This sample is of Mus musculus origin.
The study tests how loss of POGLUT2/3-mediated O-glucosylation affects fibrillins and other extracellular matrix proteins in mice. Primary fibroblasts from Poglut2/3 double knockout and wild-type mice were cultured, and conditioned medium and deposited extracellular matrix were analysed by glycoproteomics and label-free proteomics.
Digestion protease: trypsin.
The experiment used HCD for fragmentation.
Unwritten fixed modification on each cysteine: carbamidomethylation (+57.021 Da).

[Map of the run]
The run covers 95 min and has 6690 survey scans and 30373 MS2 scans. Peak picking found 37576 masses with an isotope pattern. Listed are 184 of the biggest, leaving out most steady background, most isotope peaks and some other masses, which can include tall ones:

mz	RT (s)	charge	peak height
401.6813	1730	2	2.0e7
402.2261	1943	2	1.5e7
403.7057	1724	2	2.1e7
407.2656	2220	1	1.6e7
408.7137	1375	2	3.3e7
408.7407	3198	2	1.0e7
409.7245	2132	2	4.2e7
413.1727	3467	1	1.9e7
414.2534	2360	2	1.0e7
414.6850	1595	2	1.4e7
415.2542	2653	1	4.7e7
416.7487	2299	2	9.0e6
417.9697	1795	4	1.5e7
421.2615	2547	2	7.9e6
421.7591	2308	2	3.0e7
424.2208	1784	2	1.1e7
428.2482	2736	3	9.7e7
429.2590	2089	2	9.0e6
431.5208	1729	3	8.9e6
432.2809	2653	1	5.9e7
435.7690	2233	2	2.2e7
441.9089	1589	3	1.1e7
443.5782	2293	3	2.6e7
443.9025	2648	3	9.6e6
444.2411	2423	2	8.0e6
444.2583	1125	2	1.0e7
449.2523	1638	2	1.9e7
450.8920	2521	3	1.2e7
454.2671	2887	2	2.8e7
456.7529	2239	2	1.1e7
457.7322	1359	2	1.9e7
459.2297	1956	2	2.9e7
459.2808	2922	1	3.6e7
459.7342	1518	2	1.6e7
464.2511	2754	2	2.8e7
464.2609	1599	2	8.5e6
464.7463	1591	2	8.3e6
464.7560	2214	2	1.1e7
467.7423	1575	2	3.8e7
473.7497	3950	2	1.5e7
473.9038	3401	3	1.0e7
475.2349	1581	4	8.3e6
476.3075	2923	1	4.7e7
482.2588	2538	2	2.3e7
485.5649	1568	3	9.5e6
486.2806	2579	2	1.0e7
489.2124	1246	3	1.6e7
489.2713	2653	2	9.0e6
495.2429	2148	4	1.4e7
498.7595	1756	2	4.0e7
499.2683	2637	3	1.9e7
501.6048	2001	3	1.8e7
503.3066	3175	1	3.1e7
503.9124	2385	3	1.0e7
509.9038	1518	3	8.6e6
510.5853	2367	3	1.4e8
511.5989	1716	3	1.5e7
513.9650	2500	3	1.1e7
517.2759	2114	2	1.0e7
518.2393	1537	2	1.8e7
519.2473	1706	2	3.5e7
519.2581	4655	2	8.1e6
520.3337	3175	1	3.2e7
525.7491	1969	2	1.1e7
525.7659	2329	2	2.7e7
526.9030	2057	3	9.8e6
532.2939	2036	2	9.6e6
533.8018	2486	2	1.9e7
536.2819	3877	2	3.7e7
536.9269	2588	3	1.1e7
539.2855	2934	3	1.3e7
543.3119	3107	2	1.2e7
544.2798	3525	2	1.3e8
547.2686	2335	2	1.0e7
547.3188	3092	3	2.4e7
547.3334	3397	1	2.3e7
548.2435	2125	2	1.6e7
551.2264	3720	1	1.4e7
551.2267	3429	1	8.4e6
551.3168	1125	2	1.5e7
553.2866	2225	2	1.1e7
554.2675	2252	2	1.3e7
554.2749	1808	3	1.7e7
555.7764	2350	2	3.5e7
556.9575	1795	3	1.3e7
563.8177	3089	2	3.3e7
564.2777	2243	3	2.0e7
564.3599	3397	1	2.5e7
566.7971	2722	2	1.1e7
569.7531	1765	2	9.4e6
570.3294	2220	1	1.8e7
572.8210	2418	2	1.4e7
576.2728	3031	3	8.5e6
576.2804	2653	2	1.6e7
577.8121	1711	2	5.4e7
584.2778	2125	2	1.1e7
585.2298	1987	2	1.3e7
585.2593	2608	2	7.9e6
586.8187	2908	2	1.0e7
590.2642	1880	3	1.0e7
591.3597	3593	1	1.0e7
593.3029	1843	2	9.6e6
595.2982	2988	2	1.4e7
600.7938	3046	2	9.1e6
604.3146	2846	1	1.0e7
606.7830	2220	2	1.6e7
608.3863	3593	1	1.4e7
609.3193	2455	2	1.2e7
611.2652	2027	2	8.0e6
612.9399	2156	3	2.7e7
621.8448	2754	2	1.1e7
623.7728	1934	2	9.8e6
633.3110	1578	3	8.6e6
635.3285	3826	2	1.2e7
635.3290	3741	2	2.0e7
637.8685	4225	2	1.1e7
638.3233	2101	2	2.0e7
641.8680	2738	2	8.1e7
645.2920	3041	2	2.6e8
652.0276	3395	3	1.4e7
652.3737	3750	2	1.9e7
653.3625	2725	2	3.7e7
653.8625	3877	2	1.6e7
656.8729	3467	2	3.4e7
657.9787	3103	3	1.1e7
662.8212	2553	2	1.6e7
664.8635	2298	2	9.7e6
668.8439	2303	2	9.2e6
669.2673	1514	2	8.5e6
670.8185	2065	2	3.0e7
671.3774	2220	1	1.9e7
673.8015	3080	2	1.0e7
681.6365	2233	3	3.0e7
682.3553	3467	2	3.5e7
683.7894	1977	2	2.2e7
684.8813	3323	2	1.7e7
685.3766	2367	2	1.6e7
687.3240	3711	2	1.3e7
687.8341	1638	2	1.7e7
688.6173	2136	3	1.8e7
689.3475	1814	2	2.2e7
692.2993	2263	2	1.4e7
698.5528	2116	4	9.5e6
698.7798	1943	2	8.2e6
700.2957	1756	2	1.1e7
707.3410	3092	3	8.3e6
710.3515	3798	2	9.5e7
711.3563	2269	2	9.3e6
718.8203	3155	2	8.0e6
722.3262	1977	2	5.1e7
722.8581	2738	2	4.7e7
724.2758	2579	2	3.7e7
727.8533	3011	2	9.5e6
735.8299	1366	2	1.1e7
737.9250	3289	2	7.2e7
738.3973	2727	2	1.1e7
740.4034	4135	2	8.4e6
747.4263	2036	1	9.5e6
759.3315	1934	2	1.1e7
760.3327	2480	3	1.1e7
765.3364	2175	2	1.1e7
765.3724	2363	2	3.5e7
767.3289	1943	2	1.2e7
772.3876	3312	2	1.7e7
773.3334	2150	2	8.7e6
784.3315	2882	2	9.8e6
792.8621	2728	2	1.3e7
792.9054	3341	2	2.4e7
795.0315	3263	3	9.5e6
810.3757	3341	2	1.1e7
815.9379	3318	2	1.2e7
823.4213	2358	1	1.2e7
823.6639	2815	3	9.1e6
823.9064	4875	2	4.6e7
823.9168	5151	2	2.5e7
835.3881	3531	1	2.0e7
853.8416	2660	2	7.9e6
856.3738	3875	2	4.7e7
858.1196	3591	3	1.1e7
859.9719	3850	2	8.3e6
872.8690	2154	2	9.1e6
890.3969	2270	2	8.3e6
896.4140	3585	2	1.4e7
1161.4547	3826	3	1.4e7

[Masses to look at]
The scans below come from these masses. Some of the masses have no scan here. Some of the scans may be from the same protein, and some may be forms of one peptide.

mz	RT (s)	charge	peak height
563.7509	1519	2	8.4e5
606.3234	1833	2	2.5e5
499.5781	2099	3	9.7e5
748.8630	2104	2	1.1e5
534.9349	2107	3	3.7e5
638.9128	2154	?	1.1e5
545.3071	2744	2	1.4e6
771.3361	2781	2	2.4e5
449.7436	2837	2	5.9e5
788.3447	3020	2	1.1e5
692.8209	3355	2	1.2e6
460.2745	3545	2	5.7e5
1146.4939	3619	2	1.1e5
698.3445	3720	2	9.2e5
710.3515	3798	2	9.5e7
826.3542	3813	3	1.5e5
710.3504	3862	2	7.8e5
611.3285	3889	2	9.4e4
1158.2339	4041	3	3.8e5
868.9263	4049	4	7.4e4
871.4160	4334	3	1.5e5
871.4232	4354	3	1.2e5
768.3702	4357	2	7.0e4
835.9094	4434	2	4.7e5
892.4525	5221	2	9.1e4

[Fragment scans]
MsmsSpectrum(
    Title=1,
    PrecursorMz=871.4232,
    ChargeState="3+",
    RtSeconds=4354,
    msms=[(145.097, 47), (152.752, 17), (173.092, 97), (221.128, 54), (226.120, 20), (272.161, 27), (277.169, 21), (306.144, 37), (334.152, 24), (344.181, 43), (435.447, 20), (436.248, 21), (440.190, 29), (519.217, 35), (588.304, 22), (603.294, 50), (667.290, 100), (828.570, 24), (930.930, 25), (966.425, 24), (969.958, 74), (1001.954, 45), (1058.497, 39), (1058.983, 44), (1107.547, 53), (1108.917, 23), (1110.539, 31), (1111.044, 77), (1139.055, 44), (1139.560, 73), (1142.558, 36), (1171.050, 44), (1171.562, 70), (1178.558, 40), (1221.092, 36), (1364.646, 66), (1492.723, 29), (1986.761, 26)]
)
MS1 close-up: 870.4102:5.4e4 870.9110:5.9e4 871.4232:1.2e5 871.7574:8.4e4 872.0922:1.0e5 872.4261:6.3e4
Top hit: TAVGPALAAYRLEDTFGPDPTM[Oxidation]M[Oxidation]R [good, 90%]
From: CCN family member 2 (Ccn2, P29268)
Fragment assignments:
a2: 145.097
b2: 173.092
int GPA: 226.120
b3: 272.161
int AAY: 306.144
y5(2+): 334.152
y7(2+): 440.190
y5-CH4SO: 603.294
y5: 667.290
y15(2+): 930.930
y16(2+): 966.425
y17-CH4SO(2+): 969.958
y17(2+): 1001.954
y18(2+): 1058.497
y20-CH4SO(2+): 1110.539
y20-CH4SO(2+) isotope: 1111.044
y21-CH4SO(2+): 1139.055
y21-CH4SO(2+) isotope: 1139.560
y20(2+): 1142.558
y21(2+): 1171.050
y21(2+) isotope: 1171.562

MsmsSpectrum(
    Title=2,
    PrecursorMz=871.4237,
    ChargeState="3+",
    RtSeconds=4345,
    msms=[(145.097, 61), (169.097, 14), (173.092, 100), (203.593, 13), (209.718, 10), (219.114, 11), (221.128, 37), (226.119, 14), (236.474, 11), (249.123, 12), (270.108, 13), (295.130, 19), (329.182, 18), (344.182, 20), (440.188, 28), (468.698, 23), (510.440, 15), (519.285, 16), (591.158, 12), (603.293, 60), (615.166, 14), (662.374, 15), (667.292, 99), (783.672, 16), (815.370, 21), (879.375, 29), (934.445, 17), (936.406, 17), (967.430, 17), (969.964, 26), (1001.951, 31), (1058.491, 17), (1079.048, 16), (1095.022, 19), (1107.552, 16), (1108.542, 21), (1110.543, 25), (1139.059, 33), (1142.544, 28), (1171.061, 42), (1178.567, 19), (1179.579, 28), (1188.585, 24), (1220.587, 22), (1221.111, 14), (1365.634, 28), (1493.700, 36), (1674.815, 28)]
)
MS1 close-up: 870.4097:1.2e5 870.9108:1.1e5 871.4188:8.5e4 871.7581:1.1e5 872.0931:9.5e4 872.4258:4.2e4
The same precursor as scan 1 and at about the same time. The peaks in common include scan 1's b2, y5, y7(2+), y17(2+), y18(2+), y20(2+) and y21(2+).
Top hit: TAVGPALAAYRLEDTFGPDPTM[Oxidation]M[Oxidation]R [good, 90%]
From: CCN family member 2 (Ccn2, P29268)
Fragment assignments:
a2: 145.097
int PA: 169.097
b2: 173.092
int TF-CO: 221.128
int GPA: 226.119
int TF: 249.123
int GPD: 270.108
b4: 329.182
y7(2+): 440.188
y8(2+): 468.698
y5-CH4SO: 603.293
y5: 667.292
y7-CH4SO: 815.370
y7: 879.375
y8: 936.406
y17(2+): 1001.951
y18(2+): 1058.491
y20-CH4SO(2+): 1110.543
y21-CH4SO(2+): 1139.059
y20(2+): 1142.544
y21(2+): 1171.061
y22-CH4SO(2+): 1188.585
y22(2+): 1220.587

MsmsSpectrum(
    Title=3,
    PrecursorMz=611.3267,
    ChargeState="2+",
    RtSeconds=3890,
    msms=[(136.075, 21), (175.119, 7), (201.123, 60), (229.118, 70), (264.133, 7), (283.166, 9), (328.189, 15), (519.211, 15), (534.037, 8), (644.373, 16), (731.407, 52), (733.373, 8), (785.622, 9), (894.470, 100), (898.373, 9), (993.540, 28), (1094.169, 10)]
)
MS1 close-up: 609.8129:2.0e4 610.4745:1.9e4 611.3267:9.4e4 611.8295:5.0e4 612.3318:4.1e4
Top hit: DLVYSLNLER [firm, 99%]
From: Semaphorin-3E (Sema3e, P70275)
Fragment assignments:
Y immonium: 136.075
y1: 175.119
a2: 201.123
b2: 229.118
b3: 328.189
y5: 644.373
y6: 731.407
y7: 894.470
y8: 993.540

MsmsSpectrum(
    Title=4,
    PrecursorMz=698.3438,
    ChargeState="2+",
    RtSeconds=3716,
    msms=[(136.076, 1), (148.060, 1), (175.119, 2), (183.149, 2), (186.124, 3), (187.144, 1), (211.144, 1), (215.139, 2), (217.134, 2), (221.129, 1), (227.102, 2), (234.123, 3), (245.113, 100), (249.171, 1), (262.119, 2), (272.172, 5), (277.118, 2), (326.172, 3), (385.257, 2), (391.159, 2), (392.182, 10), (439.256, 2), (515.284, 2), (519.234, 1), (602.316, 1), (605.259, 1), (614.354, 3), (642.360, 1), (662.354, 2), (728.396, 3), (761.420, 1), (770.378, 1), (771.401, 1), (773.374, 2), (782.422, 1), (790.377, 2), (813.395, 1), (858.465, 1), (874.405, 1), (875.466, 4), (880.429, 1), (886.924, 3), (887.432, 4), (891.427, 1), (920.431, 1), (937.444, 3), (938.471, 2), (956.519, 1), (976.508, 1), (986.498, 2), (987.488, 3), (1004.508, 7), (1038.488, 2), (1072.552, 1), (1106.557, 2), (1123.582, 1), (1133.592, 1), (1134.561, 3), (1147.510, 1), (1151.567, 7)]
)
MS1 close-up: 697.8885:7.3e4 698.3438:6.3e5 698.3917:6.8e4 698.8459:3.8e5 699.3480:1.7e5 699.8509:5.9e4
Top hit: LTGKDVNFEFPE [firm, 99%]
From: Small ribosomal subunit protein eS7 (Rps7, P62082)
Fragment assignments:
y1: 148.060
int GK: 186.124
a2: 187.144
b2: 215.139
y2-H2O: 227.102
int NF-CO: 234.123
y2: 245.113
int NF: 262.119
int FE: 277.118
int NFE: 391.159
y3: 392.182
b5: 515.284
b6: 614.354
b7: 728.396
b8: 875.466
a9: 976.508
b9-H2O: 986.498
b9-NH3: 987.488
b9: 1004.508
a10: 1123.582
b10-NH3: 1134.561
b10: 1151.567

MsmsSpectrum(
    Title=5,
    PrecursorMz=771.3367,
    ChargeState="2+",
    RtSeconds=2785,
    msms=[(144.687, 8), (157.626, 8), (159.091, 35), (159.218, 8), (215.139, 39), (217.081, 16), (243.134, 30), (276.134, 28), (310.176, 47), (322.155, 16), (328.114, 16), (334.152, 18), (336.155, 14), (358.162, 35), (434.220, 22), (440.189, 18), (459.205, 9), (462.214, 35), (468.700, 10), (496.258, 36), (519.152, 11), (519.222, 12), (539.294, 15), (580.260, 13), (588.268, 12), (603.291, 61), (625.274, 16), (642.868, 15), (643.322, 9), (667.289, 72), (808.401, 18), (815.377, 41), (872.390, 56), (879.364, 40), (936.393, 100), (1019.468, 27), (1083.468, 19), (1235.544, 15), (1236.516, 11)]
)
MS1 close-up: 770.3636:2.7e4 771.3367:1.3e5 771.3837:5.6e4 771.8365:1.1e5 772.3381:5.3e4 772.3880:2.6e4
Compared with scan 2, this peptide measures about 1070.59 Da lighter. The peaks in common include scan 2's y5, y7, y7(2+), y8 and y8(2+).
Top hit: LEDTFGPDPTM[Oxidation]M[Oxidation]R [firm, 99%]
From: CCN family member 2 (Ccn2, P29268)
Fragment assignments:
a2: 215.139
b2: 243.134
y2: 322.155
b3: 358.162
y7(2+): 440.189
b4: 459.205
y8(2+): 468.700
b5-H2O: 588.268
y5-CH4SO: 603.291
y5: 667.289
y7-CH4SO: 815.377
y8-CH4SO: 872.390
y7: 879.364
y8: 936.393
y9-CH4SO: 1019.468
y9: 1083.468
y11-CH4SO: 1235.544

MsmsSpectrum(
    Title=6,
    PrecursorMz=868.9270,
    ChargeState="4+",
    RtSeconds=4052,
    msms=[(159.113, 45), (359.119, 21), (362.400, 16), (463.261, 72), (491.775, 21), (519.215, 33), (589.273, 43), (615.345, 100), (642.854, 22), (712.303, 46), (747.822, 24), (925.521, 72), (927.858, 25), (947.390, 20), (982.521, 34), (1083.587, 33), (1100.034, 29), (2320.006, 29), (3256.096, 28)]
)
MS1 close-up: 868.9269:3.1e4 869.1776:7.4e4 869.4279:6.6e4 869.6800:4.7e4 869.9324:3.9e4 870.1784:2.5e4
Top hit: SVGDGETVEFDVVEGEKGAEAANVTGPGGVPVQGSK [tentative, 60%]
From: Y-box-binding protein 1 (Ybx1, P62960), if the peptide is right
Fragment assignments:
a2: 159.113
y10(2+): 463.261
y11(2+): 491.775
y6: 615.345
y10: 925.521
y11: 982.521
y12: 1083.587

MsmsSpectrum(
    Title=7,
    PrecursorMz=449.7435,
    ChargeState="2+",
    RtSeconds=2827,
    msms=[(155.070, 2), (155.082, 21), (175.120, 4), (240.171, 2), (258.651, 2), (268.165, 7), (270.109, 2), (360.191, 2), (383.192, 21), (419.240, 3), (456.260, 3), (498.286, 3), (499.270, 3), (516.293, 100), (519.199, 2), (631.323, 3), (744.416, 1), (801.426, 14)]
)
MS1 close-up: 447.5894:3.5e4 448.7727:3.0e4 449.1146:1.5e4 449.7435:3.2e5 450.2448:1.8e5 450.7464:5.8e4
Top hit: TPSPPPFR [good, 85%]; PTSPPPFR [speculative, 5%]
The order of two neighbouring residues is in doubt.
From: Arginine/serine-rich coiled-coil protein 2 (Rsrc2, A2RTL5)
Fragment assignments, taking the likeliest candidate:
y1: 175.120
y4(2+): 258.651
b4: 383.192
y3: 419.240
y4-H2O: 498.286
y4-NH3: 499.270
y4: 516.293

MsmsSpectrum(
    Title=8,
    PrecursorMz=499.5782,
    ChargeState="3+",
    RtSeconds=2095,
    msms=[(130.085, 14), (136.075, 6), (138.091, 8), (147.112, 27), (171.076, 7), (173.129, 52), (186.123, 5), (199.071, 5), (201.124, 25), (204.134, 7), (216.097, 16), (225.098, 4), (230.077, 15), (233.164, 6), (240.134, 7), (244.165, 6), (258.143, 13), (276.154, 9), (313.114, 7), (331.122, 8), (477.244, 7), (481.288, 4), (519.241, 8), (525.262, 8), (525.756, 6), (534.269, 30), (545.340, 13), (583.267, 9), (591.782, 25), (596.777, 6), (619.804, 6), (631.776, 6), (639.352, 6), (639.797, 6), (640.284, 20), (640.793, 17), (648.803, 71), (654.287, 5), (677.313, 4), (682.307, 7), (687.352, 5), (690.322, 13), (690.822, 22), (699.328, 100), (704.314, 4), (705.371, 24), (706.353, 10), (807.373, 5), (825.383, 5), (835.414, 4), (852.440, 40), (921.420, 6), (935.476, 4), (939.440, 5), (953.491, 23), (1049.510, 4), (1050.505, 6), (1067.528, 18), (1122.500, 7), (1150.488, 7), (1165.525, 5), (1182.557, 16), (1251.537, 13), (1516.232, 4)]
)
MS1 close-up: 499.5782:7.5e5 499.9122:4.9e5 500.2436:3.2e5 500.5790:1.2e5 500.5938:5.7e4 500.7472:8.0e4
Top hit: VTNDNTFCRLEK [firm, 99%]
From: CCN family member 2 (Ccn2, P29268)
Fragment assignments:
y1-NH3: 130.085
y1: 147.112
a2: 173.129
b2: 201.124
int TN: 216.097
int ND: 230.077
y2-H2O: 258.143
y2: 276.154
int TND-H2O: 313.114
int TND: 331.122
y7(2+): 477.244
y8-H2O(2+): 525.262
y8-NH3(2+): 525.756
y8(2+): 534.269
y4: 545.340
y9-NH3(2+): 583.267
y9(2+): 591.782
y10-H2O(2+): 639.797
y10-NH3(2+): 640.284
y10(2+): 648.803
y11-H2O(2+): 690.322
y11-H2O(2+) isotope: 690.822
y11(2+): 699.328
y5: 705.371
y6-NH3: 835.414
y6: 852.440
y7-H2O: 935.476
y7: 953.491
y8-H2O: 1049.510
y8-NH3: 1050.505
y8: 1067.528
y9-NH3: 1165.525
y9: 1182.557

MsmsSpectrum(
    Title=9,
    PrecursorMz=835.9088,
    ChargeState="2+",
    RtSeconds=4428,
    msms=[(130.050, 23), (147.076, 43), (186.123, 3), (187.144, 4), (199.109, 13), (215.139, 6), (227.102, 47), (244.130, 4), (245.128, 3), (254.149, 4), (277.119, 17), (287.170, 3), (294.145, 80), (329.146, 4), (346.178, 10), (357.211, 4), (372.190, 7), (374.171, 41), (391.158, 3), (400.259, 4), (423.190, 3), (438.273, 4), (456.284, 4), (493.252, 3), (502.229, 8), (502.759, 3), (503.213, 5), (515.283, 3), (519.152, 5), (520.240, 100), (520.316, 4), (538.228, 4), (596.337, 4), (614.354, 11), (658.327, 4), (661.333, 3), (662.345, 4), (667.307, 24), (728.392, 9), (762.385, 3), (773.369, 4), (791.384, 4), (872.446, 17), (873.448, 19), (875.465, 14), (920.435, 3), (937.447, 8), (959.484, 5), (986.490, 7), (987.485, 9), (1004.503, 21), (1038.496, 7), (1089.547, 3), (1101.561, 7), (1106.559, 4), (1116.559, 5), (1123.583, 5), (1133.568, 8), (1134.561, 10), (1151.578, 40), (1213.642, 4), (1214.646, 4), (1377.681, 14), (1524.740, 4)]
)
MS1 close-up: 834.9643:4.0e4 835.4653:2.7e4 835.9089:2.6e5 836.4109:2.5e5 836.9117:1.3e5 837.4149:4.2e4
Compared with scan 4, this peptide measures about 275.13 Da heavier. Shared peaks include that scan's b2, b5, b6, b7, b8, b9 and b10. Moved by the same mass: that scan's y1 to 423.190 (y3 here), y2 to 520.240 (y4 here), y3 to 667.307 (y5 here).
Top hit: LTGKDVNFEFPEFQ [firm, 99%]
From: Small ribosomal subunit protein eS7 (Rps7, P62082)
Fragment assignments:
y1-NH3: 130.050
y1: 147.076
int GK: 186.123
a2: 187.144
int PE-CO: 199.109
b2: 215.139
int PE: 227.102
int KD: 244.130
int FP: 245.128
b3-H2O: 254.149
y2-NH3: 277.119
int TGK: 287.170
y2: 294.145
int DVN: 329.146
int EFP: 374.171
b4: 400.259
y3: 423.190
y4-H2O: 502.229
b9(2+): 502.759
y4-NH3: 503.213
b5: 515.283
y4: 520.240
int NFEF: 538.228
b6-H2O: 596.337
b6: 614.354
y5: 667.307
b7: 728.392
b8: 875.465
b9-H2O: 986.490
b9-NH3: 987.485
b9: 1004.503
a10: 1123.583
b10-H2O: 1133.568
b10-NH3: 1134.561
b10: 1151.578
b12: 1377.681
b13: 1524.740

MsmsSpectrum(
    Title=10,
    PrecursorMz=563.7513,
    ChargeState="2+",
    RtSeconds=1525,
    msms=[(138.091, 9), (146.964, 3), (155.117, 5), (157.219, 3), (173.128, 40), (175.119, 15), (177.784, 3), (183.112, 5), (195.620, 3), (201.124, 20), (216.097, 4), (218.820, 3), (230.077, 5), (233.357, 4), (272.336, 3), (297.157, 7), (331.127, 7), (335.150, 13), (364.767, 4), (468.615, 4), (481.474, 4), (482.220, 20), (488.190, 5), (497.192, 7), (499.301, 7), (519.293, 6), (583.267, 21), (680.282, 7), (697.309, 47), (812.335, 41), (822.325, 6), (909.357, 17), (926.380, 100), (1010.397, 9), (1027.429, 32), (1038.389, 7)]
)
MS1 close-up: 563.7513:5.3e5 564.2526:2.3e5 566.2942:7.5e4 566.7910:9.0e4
Against scan 8, the neutral mass is about 370.22 Da lighter. The peaks in common include scan 8's b2. Shifted by that mass: scan 8's y4 to 175.119 (y1 here), y5 to 335.150 (y2 here), y6 to 482.220 (y3 here), y7 to 583.267 (y4 here), y8 to 697.309 (y5 here).
Top hit: VTNDNTFCR [firm, 99%]
From: CCN family member 2 (Ccn2, P29268)
Fragment assignments:
a2: 173.128
y1: 175.119
b2-H2O: 183.112
b2: 201.124
int TN: 216.097
int ND: 230.077
b3-H2O: 297.157
int TND: 331.127
y2: 335.150
y3: 482.220
y4: 583.267
y5-NH3: 680.282
y5: 697.309
y6: 812.335
y7-NH3: 909.357
y7: 926.380
y8-NH3: 1010.397
y8: 1027.429

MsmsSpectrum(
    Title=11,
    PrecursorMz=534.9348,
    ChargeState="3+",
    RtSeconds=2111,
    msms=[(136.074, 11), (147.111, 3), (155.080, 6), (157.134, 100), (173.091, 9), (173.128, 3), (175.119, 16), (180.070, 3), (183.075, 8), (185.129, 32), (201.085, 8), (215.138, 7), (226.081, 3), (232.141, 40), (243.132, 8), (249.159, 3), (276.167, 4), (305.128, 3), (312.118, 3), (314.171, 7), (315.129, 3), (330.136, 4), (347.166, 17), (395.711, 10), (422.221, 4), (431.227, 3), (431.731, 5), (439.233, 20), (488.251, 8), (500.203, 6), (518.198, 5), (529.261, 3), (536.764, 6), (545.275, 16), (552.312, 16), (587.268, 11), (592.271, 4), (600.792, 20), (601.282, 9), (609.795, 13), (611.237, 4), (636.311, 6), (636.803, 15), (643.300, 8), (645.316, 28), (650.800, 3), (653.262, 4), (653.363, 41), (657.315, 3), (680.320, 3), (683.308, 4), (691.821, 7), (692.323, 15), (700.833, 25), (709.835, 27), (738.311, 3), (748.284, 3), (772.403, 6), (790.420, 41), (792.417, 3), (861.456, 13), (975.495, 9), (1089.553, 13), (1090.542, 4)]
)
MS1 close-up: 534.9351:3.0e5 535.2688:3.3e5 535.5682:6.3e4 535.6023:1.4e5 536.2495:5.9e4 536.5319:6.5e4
Top hit: ALEAENNAHTIYTR [firm, 99%]
From: Semaphorin-3E (Sema3e, P70275)
Fragment assignments:
Y immonium: 136.074
a2: 157.134
int EA-CO: 173.091
y1: 175.119
int EA-H2O: 183.075
b2: 185.129
int EA: 201.085
int TI: 215.138
int LE: 243.132
y2: 276.167
b3: 314.171
int AEN: 315.129
y6(2+): 395.711
y7-H2O(2+): 422.221
y7(2+): 431.227
y3: 439.233
y8(2+): 488.251
precursor-NH3(3+): 529.261
y9-NH3(2+): 536.764
y9(2+): 545.275
y4: 552.312
y10-H2O(2+): 600.792
y10-NH3(2+): 601.282
y10(2+): 609.795
y11-H2O(2+): 636.311
y11-NH3(2+): 636.803
y11(2+): 645.316
y5: 653.363
y12-H2O(2+): 700.833
y12(2+): 709.835
y6-H2O: 772.403
y6: 790.420
y7: 861.456
y8: 975.495
y9: 1089.553

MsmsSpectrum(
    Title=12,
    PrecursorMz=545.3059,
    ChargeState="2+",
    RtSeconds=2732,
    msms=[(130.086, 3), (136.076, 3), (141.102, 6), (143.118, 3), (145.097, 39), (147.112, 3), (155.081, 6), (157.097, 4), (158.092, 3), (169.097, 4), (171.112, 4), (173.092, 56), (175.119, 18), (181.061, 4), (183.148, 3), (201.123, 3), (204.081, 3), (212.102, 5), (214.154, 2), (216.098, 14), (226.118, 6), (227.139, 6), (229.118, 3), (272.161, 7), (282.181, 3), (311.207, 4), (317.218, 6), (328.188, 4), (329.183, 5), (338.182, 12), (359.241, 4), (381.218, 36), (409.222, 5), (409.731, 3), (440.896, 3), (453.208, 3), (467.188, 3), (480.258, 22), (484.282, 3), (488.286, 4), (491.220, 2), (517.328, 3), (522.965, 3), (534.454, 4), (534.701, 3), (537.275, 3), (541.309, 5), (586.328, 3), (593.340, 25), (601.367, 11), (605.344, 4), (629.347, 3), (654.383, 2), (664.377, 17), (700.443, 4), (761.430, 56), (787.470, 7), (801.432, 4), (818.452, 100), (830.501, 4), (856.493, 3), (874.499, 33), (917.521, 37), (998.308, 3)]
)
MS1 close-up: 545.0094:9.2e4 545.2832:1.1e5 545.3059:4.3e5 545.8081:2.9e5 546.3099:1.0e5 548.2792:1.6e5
Relative to scan 1, this peptide measures about 1522.65 Da lighter. Shared peaks include that scan's b2 and b3. Shifted by that mass, divided by the ion's charge: that scan's y21(2+) to 409.731 (y8(2+) here).
Top hit: TAVGPALAAYR [firm, 99%]
From: CCN family member 2 (Ccn2, P29268)
Fragment assignments:
Y immonium: 136.076
int PA-CO: 141.102
int AV-CO: 143.118
a2: 145.097
b2-H2O: 155.081
int VG: 157.097
y1-NH3: 158.092
int PA: 169.097
int AV: 171.112
b2: 173.092
y1: 175.119
int GPA: 226.118
b3: 272.161
int PAL: 282.181
b4: 329.183
y2: 338.182
y7(2+): 381.218
y3: 409.222
y8(2+): 409.731
y4: 480.258
y5: 593.340
y6: 664.377
y7: 761.430
y8-NH3: 801.432
y8: 818.452
y9: 917.521

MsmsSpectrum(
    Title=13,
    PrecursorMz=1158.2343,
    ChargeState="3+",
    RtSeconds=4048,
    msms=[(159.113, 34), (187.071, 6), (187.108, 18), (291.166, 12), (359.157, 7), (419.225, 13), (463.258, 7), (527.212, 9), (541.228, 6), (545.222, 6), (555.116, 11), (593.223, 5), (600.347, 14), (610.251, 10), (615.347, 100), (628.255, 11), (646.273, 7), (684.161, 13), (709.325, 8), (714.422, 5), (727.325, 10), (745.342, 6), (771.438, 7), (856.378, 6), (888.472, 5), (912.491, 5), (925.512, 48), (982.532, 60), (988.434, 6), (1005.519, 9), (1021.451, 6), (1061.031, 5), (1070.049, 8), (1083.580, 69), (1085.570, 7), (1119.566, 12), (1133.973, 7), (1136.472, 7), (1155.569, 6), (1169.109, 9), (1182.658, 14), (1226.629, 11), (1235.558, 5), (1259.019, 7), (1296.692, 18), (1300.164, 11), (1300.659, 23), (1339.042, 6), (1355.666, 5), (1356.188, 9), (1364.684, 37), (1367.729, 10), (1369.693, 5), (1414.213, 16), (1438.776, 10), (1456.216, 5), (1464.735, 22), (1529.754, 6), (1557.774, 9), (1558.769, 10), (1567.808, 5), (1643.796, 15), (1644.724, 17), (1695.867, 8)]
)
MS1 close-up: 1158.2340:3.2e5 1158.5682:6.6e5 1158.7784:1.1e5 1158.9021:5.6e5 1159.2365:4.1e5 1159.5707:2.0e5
Top hit: SVGDGETVEFDVVEGEKGAEAANVTGPGGVPVQGSK [firm, 99%]
From: Y-box-binding protein 1 (Ybx1, P62960)
Fragment assignments:
a2: 159.113
int GE: 187.071
b2: 187.108
y3: 291.166
b4: 359.157
y4: 419.225
y10(2+): 463.258
b6-H2O: 527.212
b6: 545.222
y6: 615.347
b7-H2O: 628.255
b7: 646.273
y7: 714.422
b8-H2O: 727.325
b8: 745.342
y8: 771.438
b9-H2O: 856.378
y20(2+): 912.491
y10: 925.512
y11: 982.532
y22(2+): 1005.519
b10: 1021.451
y23-H2O(2+): 1061.031
y23(2+): 1070.049
y12: 1083.580
y24(2+): 1119.566
b11: 1136.472
y25(2+): 1169.109
y13: 1182.658
y26(2+): 1226.629
b12: 1235.558
y14: 1296.692
y27(2+): 1300.164
y27(2+) isotope: 1300.659
y28-H2O(2+): 1355.666
y28-NH3(2+): 1356.188
y28(2+): 1364.684
y15: 1367.729
y29(2+): 1414.213
y16: 1438.776
y30-NH3(2+): 1456.216
y30(2+): 1464.735
y32(2+): 1557.774
y17: 1567.808
y34(2+): 1643.796
y19: 1695.867

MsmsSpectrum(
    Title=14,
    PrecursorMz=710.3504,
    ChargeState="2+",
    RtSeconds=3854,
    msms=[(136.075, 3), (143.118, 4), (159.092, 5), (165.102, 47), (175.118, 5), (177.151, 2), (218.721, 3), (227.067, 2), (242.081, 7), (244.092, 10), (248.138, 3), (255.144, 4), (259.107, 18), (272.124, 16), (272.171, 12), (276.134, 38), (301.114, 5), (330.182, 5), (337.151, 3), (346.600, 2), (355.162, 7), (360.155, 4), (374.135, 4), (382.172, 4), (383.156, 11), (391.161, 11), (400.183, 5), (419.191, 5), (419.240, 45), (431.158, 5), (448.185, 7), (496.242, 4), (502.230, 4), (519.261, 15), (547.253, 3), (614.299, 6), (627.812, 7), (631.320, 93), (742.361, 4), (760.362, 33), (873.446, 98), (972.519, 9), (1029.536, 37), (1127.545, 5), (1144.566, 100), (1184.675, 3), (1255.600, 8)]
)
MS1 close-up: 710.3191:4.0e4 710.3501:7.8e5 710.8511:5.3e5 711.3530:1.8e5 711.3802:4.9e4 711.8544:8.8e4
Top hit: M[Oxidation]KDGQELQIADR [tentative, 50%]
From: Titin (Ttn, A2ASS6), if the peptide is right
Fragment assignments:
y1: 175.118
a2: 248.138
b2-NH3: 259.107
b2: 276.134
int DGQ: 301.114
b3-NH3: 374.135
b3: 391.161
b4-NH3: 431.158
b4: 448.185
b11-H2O(2+): 614.299
y8: 972.519
y9: 1029.536
y10-NH3: 1127.545
y10: 1144.566

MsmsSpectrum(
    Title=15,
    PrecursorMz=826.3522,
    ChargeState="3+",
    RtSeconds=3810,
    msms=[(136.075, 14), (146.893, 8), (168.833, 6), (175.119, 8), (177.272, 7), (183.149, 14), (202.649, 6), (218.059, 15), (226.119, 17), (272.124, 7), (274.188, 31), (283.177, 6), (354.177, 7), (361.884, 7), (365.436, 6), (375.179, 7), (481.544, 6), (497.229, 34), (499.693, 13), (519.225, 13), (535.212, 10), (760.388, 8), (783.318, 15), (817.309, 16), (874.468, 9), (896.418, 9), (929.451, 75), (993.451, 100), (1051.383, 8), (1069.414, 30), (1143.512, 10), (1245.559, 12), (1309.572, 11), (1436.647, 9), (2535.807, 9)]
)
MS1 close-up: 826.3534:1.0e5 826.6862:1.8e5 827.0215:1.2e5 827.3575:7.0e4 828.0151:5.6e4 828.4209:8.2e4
Top hit: YQCTCLDGAVGCVPLCSM[Oxidation]DVR [good, 90%]
From: CCN family member 2 (Ccn2, P29268)
Fragment assignments:
Y immonium: 136.075
y1: 175.119
int GC: 218.059
y2: 274.188
y8(2+): 497.229
y4-NH3: 519.225
y6: 783.318
y8-CH4SO: 929.451
y8: 993.451
b9: 1069.414
y11: 1309.572

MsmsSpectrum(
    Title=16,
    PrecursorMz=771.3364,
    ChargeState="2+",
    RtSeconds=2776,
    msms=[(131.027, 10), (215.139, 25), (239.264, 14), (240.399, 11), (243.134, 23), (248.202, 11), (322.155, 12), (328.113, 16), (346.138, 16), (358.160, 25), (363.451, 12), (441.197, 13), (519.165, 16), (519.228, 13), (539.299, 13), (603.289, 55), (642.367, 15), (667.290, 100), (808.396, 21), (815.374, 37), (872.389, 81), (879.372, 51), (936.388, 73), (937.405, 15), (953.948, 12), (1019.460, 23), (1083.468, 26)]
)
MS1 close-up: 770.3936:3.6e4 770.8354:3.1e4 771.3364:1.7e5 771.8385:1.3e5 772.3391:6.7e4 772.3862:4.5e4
Same precursor as scan 5 and at about the same time. The peaks in common include that scan's b2, b3, y2, y5, y7, y8 and y9.
Top hit: LEDTFGPDPTM[Oxidation]M[Oxidation]R [firm, 99%]
From: CCN family member 2 (Ccn2, P29268)
Fragment assignments:
a2: 215.139
b2: 243.134
y2: 322.155
b3: 358.160
b4-H2O: 441.197
y5-CH4SO: 603.289
y5: 667.290
y7-CH4SO: 815.374
y8-CH4SO: 872.389
y7: 879.372
y8: 936.388
y9-CH4SO: 1019.460
y9: 1083.468

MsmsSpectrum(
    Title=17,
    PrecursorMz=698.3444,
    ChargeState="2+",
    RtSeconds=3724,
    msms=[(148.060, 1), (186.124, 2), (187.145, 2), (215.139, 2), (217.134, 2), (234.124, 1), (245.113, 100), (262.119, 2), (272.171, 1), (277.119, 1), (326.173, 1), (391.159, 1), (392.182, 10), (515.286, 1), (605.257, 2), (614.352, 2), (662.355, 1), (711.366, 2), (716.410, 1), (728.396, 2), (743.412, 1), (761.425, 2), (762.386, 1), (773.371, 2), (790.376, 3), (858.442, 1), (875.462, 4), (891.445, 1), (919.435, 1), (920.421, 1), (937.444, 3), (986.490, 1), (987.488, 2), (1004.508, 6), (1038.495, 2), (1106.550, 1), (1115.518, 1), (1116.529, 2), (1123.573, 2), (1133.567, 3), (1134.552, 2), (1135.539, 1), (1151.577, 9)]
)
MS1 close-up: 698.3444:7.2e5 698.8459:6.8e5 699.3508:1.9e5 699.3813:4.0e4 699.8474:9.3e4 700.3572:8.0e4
The same precursor as scan 4 and at about the same time. Shared peaks include scan 4's b6, b7, b8, b9, b10, y1, y2 and y3.
Top hit: LTGKDVNFEFPE [firm, 99%]
From: Small ribosomal subunit protein eS7 (Rps7, P62082)
Fragment assignments:
y1: 148.060
int GK: 186.124
a2: 187.145
b2: 215.139
int NF-CO: 234.124
y2: 245.113
int NF: 262.119
int FE: 277.119
int NFE: 391.159
y3: 392.182
b5: 515.286
b6: 614.352
b7-NH3: 711.366
b7: 728.396
b8-NH3: 858.442
b8: 875.462
b9-H2O: 986.490
b9-NH3: 987.488
b9: 1004.508
a10: 1123.573
b10-H2O: 1133.567
b10-NH3: 1134.552
b10: 1151.577

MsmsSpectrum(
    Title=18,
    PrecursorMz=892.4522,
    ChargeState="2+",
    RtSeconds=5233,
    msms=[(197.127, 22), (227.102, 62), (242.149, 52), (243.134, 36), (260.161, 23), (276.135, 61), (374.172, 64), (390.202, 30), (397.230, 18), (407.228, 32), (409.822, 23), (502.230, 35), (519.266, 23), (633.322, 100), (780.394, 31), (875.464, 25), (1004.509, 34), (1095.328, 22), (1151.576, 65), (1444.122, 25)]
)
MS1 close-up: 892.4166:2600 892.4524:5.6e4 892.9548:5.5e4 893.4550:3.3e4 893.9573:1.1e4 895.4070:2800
Compared with scan 9, this peptide measures about 113.09 Da heavier. Shared peaks include scan 9's b8, b9 and b10. Shifted by that mass: scan 9's y1 to 260.161 (y2 here), y2 to 407.228 (y3 here), y4 to 633.322 (y5 here), y5 to 780.394 (y6 here).
Top hit: LTGKDVNFEFPEFQL [good, 90%]
From: Small ribosomal subunit protein eS7 (Rps7, P62082)
Fragment assignments:
b2-H2O: 197.127
int PE: 227.102
y2-H2O: 242.149
y2-NH3: 243.134
y2: 260.161
int FQ: 276.135
int EFP: 374.172
y3-NH3: 390.202
y3: 407.228
int PEFQ: 502.230
y5: 633.322
y6: 780.394
b8: 875.464
b9: 1004.509
b10: 1151.576

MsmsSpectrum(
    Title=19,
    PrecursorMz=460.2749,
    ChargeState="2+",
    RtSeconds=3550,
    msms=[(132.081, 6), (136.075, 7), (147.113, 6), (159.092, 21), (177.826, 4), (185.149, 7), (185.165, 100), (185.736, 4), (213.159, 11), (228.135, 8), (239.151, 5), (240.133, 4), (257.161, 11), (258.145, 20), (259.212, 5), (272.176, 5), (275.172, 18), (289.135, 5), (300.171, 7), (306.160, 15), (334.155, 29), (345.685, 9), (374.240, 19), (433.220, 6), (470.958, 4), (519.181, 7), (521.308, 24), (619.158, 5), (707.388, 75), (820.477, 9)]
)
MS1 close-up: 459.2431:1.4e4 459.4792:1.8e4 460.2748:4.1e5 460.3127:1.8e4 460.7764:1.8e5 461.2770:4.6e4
Top hit: VIWFVQK [firm, 99%]
From: Semaphorin-3E (Sema3e, P70275)
Fragment assignments:
y1: 147.113
W immonium: 159.092
a2: 185.165
b2: 213.159
int VQ: 228.135
y2-H2O: 257.161
y2-NH3: 258.145
int IW-CO: 272.176
y2: 275.172
int IW: 300.171
int WF-CO: 306.160
int WF: 334.155
y5-NH3(2+): 345.685
y3: 374.240
y4: 521.308
y5: 707.388
y6: 820.477

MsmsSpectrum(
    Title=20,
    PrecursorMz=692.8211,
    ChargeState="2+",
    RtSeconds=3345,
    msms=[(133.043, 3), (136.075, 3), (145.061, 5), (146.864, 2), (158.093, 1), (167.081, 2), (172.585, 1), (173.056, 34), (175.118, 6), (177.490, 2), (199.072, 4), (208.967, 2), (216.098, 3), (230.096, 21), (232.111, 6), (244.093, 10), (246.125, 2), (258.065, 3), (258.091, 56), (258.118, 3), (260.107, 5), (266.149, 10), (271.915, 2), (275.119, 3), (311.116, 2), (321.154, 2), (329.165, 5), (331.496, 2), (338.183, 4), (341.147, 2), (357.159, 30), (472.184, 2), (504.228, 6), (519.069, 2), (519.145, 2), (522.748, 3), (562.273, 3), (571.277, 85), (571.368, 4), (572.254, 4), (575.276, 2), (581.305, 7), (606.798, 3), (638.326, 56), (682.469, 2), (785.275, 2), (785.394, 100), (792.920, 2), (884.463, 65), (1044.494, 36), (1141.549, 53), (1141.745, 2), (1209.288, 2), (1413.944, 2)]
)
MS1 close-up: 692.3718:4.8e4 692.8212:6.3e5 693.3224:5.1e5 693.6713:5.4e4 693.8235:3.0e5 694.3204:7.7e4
Top hit: DGAPCVFGGSVYR [firm, 99%]
From: CCN family member 2 (Ccn2, P29268)
Fragment assignments:
C(cam) immonium: 133.043
Y immonium: 136.075
a2: 145.061
y1-NH3: 158.093
b2: 173.056
y1: 175.118
a3: 216.098
int PC-CO: 230.096
int CV-CO: 232.111
b3: 244.093
int PC: 258.091
int CV: 260.107
y2-NH3: 321.154
y2: 338.183
b4: 341.147
int PCV: 357.159
int PCVF: 504.228
y9(2+): 522.748
y10-H2O(2+): 562.273
y10(2+): 571.277
y5: 581.305
y11(2+): 606.798
y6: 638.326
y7: 785.394
y8: 884.463
y9: 1044.494
y10: 1141.549

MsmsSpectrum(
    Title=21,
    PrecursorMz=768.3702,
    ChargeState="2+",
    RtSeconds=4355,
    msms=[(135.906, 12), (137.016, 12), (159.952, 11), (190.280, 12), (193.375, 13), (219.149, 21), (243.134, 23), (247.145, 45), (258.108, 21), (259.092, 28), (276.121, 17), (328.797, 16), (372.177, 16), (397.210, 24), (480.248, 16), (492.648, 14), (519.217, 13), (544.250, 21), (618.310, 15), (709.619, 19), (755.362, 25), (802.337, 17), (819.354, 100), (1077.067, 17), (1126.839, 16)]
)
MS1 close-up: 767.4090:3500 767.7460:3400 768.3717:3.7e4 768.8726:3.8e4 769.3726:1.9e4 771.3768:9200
Top hit: not identified

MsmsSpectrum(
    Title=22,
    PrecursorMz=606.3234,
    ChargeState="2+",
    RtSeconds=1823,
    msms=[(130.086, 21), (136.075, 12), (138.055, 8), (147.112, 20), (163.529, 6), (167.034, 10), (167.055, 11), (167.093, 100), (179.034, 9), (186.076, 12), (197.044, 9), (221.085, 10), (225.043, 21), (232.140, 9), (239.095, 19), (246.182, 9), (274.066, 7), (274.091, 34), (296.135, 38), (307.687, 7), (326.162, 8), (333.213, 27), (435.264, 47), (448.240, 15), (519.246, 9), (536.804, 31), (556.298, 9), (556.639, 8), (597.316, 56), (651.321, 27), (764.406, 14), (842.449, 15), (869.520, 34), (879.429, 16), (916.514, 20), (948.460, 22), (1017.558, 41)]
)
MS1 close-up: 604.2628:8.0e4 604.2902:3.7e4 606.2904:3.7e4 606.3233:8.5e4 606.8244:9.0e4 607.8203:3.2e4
Top hit: unassigned

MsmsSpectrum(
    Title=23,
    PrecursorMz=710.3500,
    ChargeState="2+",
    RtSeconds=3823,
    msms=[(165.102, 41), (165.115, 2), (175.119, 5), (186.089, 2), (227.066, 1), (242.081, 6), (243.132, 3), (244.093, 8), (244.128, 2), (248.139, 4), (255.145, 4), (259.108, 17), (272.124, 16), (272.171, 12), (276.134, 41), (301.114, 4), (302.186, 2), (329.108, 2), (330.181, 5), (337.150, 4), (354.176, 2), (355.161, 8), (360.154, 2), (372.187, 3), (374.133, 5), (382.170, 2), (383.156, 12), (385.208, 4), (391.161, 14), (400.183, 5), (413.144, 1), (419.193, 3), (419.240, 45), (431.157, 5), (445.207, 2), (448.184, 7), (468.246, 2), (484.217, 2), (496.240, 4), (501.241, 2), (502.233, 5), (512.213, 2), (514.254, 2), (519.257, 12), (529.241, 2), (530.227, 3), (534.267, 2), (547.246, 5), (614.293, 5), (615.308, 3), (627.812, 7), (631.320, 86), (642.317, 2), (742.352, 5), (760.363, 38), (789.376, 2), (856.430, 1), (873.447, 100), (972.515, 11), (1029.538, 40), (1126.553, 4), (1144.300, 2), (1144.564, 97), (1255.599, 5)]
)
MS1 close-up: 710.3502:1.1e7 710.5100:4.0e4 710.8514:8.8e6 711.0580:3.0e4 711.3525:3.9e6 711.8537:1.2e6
Top hit: M[Oxidation]KDGQELQIADR [speculative, 30%]
From: Titin (Ttn, A2ASS6), if the peptide is right
Fragment assignments:
y1: 175.119
a2: 248.139
b2-NH3: 259.108
b2: 276.134
int DGQ: 301.114
b3-NH3: 374.133
b3: 391.161
b4-NH3: 431.157
b4: 448.184
b11-H2O(2+): 614.293
y8: 972.515
y9: 1029.538
y10-H2O: 1126.553
y10: 1144.564

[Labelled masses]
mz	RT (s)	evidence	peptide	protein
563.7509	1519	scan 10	VTNDNTFCR	Ccn2
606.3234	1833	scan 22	unassigned	-
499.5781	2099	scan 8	VTNDNTFCRLEK	Ccn2
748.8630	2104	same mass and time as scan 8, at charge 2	VTNDNTFCRLEK	Ccn2
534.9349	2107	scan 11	ALEAENNAHTIYTR	Sema3e
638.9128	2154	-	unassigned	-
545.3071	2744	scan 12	TAVGPALAAYR	Ccn2
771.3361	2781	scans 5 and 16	LEDTFGPDPTM[Oxidation]M[Oxidation]R	Ccn2
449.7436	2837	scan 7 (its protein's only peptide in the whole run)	TPSPPPFR	Rsrc2 (rests on one peptide)
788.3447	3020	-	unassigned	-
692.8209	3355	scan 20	DGAPCVFGGSVYR	Ccn2
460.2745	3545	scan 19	VIWFVQK	Sema3e
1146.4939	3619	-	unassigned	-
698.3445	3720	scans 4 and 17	LTGKDVNFEFPE	Rps7
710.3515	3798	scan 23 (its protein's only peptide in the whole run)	M[Oxidation]KDGQELQIADR (only a guess)	Ttn, if the peptide is right (rests on one peptide)
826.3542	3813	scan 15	YQCTCLDGAVGCVPLCSM[Oxidation]DVR	Ccn2
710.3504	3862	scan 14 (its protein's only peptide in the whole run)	M[Oxidation]KDGQELQIADR (only a guess)	Ttn, if the peptide is right (rests on one peptide)
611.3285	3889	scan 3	DLVYSLNLER	Sema3e
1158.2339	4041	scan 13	SVGDGETVEFDVVEGEKGAEAANVTGPGGVPVQGSK	Ybx1
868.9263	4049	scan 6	SVGDGETVEFDVVEGEKGAEAANVTGPGGVPVQGSK (uncertain)	Ybx1, if the peptide is right
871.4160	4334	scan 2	TAVGPALAAYRLEDTFGPDPTM[Oxidation]M[Oxidation]R	Ccn2
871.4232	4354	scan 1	TAVGPALAAYRLEDTFGPDPTM[Oxidation]M[Oxidation]R	Ccn2
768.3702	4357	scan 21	unassigned	-
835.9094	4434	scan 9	LTGKDVNFEFPEFQ	Rps7
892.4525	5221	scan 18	LTGKDVNFEFPEFQL	Rps7

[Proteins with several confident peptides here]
- Scans 1, 2, 5, 8, 10, 12, 15, 16 and 20: 7 peptides of CCN family member 2 (Ccn2, P29268). These scans cover residues 98-110, 121-141, 172-195 and 220-231 of its 348 residues.
- Scans 3, 11 and 19: 3 peptides of Semaphorin-3E (Sema3e, P70275). These scans cover residues 76-85, 252-265 and 611-617 of its 775 residues.
- Scans 4, 9, 17 and 18: 3 peptides of Small ribosomal subunit protein eS7 (Rps7, P62082). These scans cover residues 180-194 of its 194 residues.